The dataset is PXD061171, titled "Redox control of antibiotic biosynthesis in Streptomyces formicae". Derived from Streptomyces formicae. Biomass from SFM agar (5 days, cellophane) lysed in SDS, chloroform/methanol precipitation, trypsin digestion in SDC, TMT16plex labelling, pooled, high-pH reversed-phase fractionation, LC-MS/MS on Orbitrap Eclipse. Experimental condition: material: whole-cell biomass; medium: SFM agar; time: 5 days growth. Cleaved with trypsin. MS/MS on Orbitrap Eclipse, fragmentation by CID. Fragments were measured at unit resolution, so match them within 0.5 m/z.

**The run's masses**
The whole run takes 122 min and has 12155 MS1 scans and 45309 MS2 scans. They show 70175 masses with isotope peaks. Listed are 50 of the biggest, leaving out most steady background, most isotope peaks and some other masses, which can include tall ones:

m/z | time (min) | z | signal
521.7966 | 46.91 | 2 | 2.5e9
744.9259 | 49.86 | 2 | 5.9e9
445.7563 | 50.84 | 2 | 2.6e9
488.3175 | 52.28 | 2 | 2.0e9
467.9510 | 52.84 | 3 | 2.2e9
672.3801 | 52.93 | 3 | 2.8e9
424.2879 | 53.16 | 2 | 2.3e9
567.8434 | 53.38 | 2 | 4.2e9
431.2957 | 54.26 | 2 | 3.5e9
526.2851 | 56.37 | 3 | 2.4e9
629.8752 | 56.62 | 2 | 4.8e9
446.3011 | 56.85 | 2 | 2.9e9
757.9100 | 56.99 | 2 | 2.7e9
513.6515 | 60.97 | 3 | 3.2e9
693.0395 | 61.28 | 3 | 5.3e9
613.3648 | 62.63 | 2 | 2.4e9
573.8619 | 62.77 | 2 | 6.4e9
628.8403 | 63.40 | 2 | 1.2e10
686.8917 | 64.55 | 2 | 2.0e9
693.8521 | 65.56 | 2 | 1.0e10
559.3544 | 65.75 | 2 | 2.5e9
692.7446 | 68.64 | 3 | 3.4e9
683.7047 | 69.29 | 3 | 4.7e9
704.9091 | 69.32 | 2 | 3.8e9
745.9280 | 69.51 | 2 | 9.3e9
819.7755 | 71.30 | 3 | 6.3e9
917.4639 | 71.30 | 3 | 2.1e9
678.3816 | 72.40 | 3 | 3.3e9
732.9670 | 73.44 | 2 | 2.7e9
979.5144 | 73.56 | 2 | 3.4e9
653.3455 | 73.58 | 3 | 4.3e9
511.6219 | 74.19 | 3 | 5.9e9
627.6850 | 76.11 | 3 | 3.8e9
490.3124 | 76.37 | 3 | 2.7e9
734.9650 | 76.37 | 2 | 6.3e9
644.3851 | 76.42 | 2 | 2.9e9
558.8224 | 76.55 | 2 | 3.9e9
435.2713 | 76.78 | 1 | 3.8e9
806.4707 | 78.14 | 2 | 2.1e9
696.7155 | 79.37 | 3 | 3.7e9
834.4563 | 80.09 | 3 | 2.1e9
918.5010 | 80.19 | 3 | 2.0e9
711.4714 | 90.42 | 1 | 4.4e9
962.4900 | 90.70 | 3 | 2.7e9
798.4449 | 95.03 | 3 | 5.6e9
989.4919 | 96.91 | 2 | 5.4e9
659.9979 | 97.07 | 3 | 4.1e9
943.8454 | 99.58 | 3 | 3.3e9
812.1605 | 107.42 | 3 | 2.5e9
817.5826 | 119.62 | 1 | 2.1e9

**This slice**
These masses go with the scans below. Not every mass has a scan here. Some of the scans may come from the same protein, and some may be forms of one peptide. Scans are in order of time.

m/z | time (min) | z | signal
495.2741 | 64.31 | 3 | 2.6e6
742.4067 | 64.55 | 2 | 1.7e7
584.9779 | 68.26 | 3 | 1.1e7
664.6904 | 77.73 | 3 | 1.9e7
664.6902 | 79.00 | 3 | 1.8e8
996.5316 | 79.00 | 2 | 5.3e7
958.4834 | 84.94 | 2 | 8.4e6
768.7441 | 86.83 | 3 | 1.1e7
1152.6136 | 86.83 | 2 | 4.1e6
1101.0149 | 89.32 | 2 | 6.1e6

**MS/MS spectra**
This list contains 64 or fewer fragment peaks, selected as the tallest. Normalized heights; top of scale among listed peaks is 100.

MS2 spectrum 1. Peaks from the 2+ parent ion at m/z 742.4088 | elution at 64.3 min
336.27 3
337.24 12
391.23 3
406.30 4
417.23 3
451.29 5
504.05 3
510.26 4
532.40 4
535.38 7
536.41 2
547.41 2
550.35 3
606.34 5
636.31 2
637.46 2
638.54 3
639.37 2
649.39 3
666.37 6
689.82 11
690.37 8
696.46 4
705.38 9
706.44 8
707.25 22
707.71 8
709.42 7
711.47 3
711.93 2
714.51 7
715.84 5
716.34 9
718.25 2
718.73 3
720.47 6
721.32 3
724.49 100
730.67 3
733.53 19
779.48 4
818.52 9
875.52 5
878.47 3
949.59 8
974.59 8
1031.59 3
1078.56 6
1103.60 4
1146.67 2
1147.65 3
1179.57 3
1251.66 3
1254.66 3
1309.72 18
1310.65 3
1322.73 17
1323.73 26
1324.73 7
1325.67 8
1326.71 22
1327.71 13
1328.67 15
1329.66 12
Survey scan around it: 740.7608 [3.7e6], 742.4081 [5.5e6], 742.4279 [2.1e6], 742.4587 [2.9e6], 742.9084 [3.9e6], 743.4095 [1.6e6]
Best hit: (tmtpro)-TEAVLGVGYDR (very strong, 99%)
Source protein: Phosphodiester glycosidase domain-containing protein (KY5_0768, A0A291Q2S0)
Fragment assignments: 510.26 (y4) | 666.37 (y6) | 779.48 (y7) | 878.47 (y8) | 949.59 (y9) | 1078.56 (y10) | 406.30 (b1) | 535.38 (b2) | 606.34 (b3) | 705.38 (b4) | 818.52 (b5) | 875.52 (b6) | 974.59 (b7) | 1031.59 (b8) | 1309.72 (b10) | 649.39 (y6-NH3) | 733.53 (prec-H2O(2+)) | 536.41 (b2 isotope) | 1310.65 (b10 isotope)

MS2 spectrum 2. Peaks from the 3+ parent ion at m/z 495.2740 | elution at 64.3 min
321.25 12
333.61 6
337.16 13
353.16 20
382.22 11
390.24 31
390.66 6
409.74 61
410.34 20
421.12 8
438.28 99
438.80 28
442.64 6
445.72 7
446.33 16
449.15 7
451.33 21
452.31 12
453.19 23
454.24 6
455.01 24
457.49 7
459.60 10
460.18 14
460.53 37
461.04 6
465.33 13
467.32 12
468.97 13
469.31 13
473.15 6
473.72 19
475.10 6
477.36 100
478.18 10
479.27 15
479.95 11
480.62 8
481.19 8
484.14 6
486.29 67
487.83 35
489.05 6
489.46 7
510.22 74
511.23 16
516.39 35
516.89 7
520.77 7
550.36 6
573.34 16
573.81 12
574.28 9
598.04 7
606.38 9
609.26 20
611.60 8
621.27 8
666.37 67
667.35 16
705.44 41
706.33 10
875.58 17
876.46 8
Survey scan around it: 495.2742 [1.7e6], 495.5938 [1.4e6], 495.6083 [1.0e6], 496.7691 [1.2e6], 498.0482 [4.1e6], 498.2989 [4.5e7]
Same neutral mass as scan 1, in a different charge state and at about the same time. The peaks in common include scan 1's b3, b4, b6, y4 and y6.
Best hit: (tmtpro)-TEAVLGVGYDR (very strong, 99%)
Source protein: Phosphodiester glycosidase domain-containing protein (KY5_0768, A0A291Q2S0)
Fragment assignments: 453.19 (y3) | 510.22 (y4) | 609.26 (y5) | 666.37 (y6) | 333.61 (y6(2+)) | 390.24 (y7(2+)) | 606.38 (b3) | 705.44 (b4) | 409.74 (b5(2+)) | 875.58 (b6) | 438.28 (b6(2+)) | 487.83 (b7(2+)) | 516.39 (b8(2+)) | 598.04 (b9(2+)) | 454.24 (y3 isotope) | 511.23 (y4 isotope) | 667.35 (y6 isotope) | 706.33 (b4 isotope) | 876.46 (b6 isotope)

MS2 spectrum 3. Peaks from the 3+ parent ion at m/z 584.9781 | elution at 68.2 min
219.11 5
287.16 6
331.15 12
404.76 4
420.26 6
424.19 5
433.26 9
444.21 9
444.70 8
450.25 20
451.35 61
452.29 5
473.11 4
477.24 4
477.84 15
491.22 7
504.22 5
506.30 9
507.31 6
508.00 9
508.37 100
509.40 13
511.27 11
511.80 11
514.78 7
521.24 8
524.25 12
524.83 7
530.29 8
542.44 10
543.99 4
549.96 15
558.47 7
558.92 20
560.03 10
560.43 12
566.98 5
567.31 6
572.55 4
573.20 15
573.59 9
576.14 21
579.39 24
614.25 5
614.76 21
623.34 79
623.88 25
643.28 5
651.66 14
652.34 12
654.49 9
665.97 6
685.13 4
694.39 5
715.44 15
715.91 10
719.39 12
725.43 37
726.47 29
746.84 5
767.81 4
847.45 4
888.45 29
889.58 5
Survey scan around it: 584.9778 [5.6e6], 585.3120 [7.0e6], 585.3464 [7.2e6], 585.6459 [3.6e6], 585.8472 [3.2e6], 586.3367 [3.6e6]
Best hit: (tmtpro)-WYAYGNDAGK(tmtpro) (very strong, 99%)
Source protein: Putative secreted protease (KY5_3060c, A0A291Q939)
Fragment assignments: 451.35 (y1) | 508.37 (y2) | 579.39 (y3) | 694.39 (y4) | 404.76 (y5(2+)) | 514.78 (y7(2+)) | 654.49 (b2) | 725.43 (b3) | 888.45 (b4) | 530.29 (b6(2+)) | 623.34 (b8(2+)) | 847.45 (y6-H2O) | 521.24 (b6-H2O(2+)) | 433.26 (y6(2+) or y1-H2O) | 452.29 (y1 isotope) | 509.40 (y2 isotope) | 889.58 (b4 isotope)

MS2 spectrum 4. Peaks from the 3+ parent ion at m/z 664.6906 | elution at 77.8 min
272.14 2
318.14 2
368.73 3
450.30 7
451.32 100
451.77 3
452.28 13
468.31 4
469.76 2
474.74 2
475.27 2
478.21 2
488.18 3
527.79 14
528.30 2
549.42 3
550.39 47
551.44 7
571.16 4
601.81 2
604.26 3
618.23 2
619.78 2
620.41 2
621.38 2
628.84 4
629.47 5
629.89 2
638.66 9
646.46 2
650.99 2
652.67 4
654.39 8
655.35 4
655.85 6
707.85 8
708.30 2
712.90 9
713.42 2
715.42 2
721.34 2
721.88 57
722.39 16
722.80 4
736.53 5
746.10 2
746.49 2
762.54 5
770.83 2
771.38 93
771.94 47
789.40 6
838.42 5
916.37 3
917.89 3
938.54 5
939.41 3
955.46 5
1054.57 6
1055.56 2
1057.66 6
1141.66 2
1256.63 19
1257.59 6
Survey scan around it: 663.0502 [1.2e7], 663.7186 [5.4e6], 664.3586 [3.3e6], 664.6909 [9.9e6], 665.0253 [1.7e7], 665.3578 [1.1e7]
Best hit: (tmtpro)-YSVDGEVSDWVK(tmtpro) (very strong, 99%)
Source protein: Putative secreted protease (KY5_3060c, A0A291Q939)
Fragment assignments: 451.32 (y1) | 550.39 (y2) | 736.53 (y3) | 368.73 (y3(2+)) | 938.54 (y5) | 468.31 (b1) | 654.39 (b3) | 955.46 (b6) | 1054.57 (b7) | 527.79 (b7(2+)) | 1141.66 (b8) | 1256.63 (b9) | 628.84 (b9(2+)) | 721.88 (b10(2+)) | 771.38 (b11(2+)) | 619.78 (b9-H2O(2+)) | 712.90 (b10-H2O(2+)) | 551.44 (y2 isotope) | 655.35 (b3 isotope) | 939.41 (y5 isotope) | 1055.56 (b7 isotope) | 1257.59 (b9 isotope)

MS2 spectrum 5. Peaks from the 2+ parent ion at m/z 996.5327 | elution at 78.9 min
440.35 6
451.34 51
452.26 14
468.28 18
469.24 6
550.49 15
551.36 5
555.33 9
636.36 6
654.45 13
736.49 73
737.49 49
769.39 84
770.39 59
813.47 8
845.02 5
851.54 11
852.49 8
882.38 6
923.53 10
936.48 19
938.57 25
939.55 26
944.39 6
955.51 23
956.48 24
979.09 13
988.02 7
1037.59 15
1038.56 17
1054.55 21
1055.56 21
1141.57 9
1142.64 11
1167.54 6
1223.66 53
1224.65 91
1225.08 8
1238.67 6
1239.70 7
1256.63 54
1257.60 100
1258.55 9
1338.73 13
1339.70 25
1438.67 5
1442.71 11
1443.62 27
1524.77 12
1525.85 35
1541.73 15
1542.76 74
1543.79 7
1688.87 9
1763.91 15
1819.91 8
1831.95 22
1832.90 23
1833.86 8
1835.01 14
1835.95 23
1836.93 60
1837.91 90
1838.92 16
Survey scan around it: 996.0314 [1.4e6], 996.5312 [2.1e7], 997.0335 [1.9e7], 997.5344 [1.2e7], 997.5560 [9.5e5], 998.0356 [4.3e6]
The same neutral mass as scan 4, at another charge. The peaks in common include scan 4's b6, b7, b8, b9, y1, y2, y3 and y5.
Best hit: (tmtpro)-YSVDGEVSDWVK(tmtpro) (very strong, 99%)
Source protein: Putative secreted protease (KY5_3060c, A0A291Q939)
Fragment assignments: 451.34 (y1) | 550.49 (y2) | 736.49 (y3) | 851.54 (y4) | 938.57 (y5) | 1037.59 (y6) | 1223.66 (y8) | 1338.73 (y9) | 1524.77 (y11) | 468.28 (b1) | 555.33 (b2) | 654.45 (b3) | 769.39 (b4) | 955.51 (b6) | 1054.55 (b7) | 1141.57 (b8) | 1256.63 (b9) | 1442.71 (b10) | 1541.73 (b11) | 636.36 (b3-H2O) | 1238.67 (b9-H2O) | 440.35 (a1) | 452.26 (y1 isotope) | 469.24 (b1 isotope) | 551.36 (y2 isotope)

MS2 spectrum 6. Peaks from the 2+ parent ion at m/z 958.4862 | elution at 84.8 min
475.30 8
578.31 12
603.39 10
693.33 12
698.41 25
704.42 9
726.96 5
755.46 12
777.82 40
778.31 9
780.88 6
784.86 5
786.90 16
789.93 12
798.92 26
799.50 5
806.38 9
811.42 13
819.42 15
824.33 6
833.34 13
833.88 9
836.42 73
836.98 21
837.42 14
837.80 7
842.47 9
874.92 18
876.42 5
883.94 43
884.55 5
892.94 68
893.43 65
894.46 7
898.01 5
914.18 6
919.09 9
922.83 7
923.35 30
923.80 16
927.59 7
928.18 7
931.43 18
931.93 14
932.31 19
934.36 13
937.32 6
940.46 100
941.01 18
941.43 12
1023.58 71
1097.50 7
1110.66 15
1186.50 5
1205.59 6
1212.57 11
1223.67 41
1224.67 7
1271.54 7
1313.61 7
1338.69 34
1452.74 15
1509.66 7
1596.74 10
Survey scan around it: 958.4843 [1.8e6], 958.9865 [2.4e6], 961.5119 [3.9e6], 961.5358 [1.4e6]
Best hit: (tmtpro)-GLGATDGFSLDGGGSSTL (very strong, 99%)
Source protein: Phosphodiester glycosidase domain-containing protein (KY5_0768, A0A291Q2S0)
Fragment assignments: 578.31 (y7) | 693.33 (y8) | 806.38 (y9) | 893.43 (y10) | 1097.50 (y12) | 1212.57 (y13) | 1313.61 (y14) | 475.30 (b2) | 603.39 (b4) | 704.42 (b5) | 819.42 (b6) | 876.42 (b7) | 1023.58 (b8) | 1110.66 (b9) | 1223.67 (b10) | 1338.69 (b11) | 1452.74 (b13) | 1509.66 (b14) | 1596.74 (b15) | 1205.59 (b10-H2O) | 894.46 (y10 isotope) | 1224.67 (b10 isotope)

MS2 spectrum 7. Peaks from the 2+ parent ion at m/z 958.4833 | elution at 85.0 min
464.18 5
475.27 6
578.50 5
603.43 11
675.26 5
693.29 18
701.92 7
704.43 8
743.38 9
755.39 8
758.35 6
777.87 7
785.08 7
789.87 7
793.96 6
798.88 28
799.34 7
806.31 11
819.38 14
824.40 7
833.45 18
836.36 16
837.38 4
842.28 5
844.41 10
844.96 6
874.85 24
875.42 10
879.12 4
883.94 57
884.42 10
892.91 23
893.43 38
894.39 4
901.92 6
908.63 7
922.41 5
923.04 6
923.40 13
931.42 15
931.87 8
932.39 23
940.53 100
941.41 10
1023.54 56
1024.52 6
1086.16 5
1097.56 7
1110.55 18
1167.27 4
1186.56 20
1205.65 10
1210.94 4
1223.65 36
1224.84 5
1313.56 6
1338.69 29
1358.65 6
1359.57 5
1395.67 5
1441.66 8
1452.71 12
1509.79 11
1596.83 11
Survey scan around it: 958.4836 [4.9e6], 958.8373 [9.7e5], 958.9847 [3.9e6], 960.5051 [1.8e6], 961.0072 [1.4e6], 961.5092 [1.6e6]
Same precursor as scan 6 and at about the same time. The peaks in common include that scan's b13, b14, b15, y8, y9, y10, y12 and y14.
Best hit: (tmtpro)-GLGATDGFSLDGGGSSTL (very strong, 99%)
Source protein: Phosphodiester glycosidase domain-containing protein (KY5_0768, A0A291Q2S0)
Fragment assignments: 464.18 (y5) | 693.29 (y8) | 806.31 (y9) | 893.43 (y10) | 1097.56 (y12) | 1313.56 (y14) | 1441.66 (y16) | 475.27 (b2) | 603.43 (b4) | 704.43 (b5) | 819.38 (b6) | 1023.54 (b8) | 1110.55 (b9) | 1223.65 (b10) | 1338.69 (b11) | 1395.67 (b12) | 1452.71 (b13) | 1509.79 (b14) | 1596.83 (b15) | 675.26 (y8-H2O) | 875.42 (y10-H2O) | 1205.65 (b10-H2O) | 894.39 (y10 isotope) | 1024.52 (b8 isotope) | 1224.84 (b10 isotope)

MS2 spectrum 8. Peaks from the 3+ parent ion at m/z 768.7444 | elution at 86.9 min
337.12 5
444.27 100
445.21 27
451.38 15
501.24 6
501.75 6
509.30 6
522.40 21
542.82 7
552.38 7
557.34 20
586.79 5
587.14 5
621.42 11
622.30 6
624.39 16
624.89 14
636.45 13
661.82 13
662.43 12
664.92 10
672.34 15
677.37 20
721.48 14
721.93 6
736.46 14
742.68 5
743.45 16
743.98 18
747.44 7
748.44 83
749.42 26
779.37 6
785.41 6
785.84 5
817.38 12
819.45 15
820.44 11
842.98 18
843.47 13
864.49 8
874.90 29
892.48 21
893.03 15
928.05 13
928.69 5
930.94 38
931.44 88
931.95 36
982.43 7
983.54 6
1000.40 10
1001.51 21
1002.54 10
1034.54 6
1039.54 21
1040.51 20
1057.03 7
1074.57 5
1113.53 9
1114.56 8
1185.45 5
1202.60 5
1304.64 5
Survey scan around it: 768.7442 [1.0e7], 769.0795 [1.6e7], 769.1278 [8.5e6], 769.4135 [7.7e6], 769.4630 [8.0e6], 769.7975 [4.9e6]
Best hit: (tmtpro)-TSAIAPGVTYGYFDIPTAR (very strong, 99%)
Source protein: Phosphodiester glycosidase domain-containing protein (KY5_0768, A0A291Q2S0)
Fragment assignments: 444.27 (y4) | 557.34 (y5) | 672.34 (y6) | 819.45 (y7) | 982.43 (y8) | 1039.54 (y9) | 1202.60 (y10) | 779.37 (y14(2+)) | 677.37 (b4) | 748.44 (b5) | 1001.51 (b8) | 661.82 (b11(2+)) | 743.45 (b12(2+)) | 817.38 (b13(2+)) | 874.90 (b14(2+)) | 931.44 (b15(2+)) | 721.48 (y13-H2O(2+)) | 542.82 (b9-H2O(2+)) | 624.39 (b10-H2O(2+)) | 1304.64 (b11-H2O) | 445.21 (y4 isotope) | 749.42 (b5 isotope) | 1002.54 (b8 isotope)

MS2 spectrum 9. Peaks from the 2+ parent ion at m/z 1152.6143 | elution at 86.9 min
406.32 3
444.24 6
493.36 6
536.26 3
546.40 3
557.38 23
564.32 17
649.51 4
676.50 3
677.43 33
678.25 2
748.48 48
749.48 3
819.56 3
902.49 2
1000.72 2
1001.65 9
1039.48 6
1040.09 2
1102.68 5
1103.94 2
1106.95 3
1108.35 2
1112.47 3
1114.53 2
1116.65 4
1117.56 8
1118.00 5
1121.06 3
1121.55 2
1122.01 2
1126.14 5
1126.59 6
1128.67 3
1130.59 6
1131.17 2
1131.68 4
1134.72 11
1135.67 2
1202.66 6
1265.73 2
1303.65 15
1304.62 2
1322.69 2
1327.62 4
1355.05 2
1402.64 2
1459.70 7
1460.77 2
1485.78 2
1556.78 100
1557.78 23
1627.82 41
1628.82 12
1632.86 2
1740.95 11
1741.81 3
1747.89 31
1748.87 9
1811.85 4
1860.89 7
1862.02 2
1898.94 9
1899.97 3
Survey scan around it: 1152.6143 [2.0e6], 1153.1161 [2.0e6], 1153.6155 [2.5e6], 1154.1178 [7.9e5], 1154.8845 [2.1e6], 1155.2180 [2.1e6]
Same neutral mass as scan 8, in a different charge state and at about the same time. Recurring here: scan 8's b4, b5, b8, y4, y5, y7, y9 and y10.
Best hit: (tmtpro)-TSAIAPGVTYGYFDIPTAR (very strong, 99%)
Source protein: Phosphodiester glycosidase domain-containing protein (KY5_0768, A0A291Q2S0)
Fragment assignments: 444.24 (y4) | 557.38 (y5) | 819.56 (y7) | 1039.48 (y9) | 1202.66 (y10) | 1303.65 (y11) | 1402.64 (y12) | 1459.70 (y13) | 1556.78 (y14) | 1627.82 (y15) | 1740.95 (y16) | 1811.85 (y17) | 1898.94 (y18) | 406.32 (b1) | 493.36 (b2) | 564.32 (b3) | 677.43 (b4) | 748.48 (b5) | 902.49 (b7) | 1001.65 (b8) | 1102.68 (b9) | 1265.73 (b10) | 1322.69 (b11) | 1485.78 (b12) | 1632.86 (b13) | 1747.89 (b14) | 1860.89 (b15) | 546.40 (b3-H2O) | 536.26 (a3) | 649.51 (a4) | 678.25 (b4 isotope) | 749.48 (b5 isotope) | 1460.77 (y13 isotope) | 1557.78 (y14 isotope) | 1628.82 (y15 isotope) | 1741.81 (y16 isotope) | 1748.87 (b14 isotope) | 1862.02 (b15 isotope) | 1899.97 (y18 isotope)

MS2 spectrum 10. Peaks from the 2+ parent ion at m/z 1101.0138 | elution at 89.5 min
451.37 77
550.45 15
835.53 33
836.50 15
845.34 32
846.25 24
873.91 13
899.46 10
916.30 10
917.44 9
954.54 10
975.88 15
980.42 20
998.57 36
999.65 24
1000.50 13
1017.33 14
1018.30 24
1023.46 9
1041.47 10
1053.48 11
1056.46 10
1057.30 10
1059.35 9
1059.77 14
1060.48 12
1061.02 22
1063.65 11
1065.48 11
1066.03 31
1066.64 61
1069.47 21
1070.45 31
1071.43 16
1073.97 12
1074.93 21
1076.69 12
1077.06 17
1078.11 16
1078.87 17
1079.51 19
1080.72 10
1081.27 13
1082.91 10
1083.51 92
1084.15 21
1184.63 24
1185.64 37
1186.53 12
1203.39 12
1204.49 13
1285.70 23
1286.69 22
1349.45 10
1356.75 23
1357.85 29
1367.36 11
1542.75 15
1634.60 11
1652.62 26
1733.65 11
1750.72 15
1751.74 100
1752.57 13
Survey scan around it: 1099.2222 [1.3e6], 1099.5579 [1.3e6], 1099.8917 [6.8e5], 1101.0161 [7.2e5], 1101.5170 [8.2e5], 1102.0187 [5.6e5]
Best hit: not identified

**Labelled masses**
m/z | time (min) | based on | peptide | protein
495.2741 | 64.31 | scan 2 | (tmtpro)-TEAVLGVGYDR | Phosphodiester glycosidase domain-containing protein (A0A291Q2S0)
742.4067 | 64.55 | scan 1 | (tmtpro)-TEAVLGVGYDR | Phosphodiester glycosidase domain-containing protein (A0A291Q2S0)
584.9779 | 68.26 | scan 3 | (tmtpro)-WYAYGNDAGK(tmtpro) | Putative secreted protease (A0A291Q939)
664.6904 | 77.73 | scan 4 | (tmtpro)-YSVDGEVSDWVK(tmtpro) | Putative secreted protease (A0A291Q939)
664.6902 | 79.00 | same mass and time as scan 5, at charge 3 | (tmtpro)-YSVDGEVSDWVK(tmtpro) | Putative secreted protease (A0A291Q939)
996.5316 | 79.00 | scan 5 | (tmtpro)-YSVDGEVSDWVK(tmtpro) | Putative secreted protease (A0A291Q939)
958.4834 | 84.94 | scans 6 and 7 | (tmtpro)-GLGATDGFSLDGGGSSTL | Phosphodiester glycosidase domain-containing protein (A0A291Q2S0)
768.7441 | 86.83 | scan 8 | (tmtpro)-TSAIAPGVTYGYFDIPTAR | Phosphodiester glycosidase domain-containing protein (A0A291Q2S0)
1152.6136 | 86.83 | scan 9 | (tmtpro)-TSAIAPGVTYGYFDIPTAR | Phosphodiester glycosidase domain-containing protein (A0A291Q2S0)
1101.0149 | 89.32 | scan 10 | no label | -

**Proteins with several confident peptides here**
- Scans 1, 2, 6, 7, 8 and 9: 3 peptides of Phosphodiester glycosidase domain-containing protein (KY5_0768, A0A291Q2S0). These scans cover residues 52-70, 168-178 and 372-389 of its 430 residues.
- Scans 3, 4 and 5: 2 peptides of Putative secreted protease (KY5_3060c, A0A291Q939). These scans cover residues 207-218 and 321-330 of its 803 residues.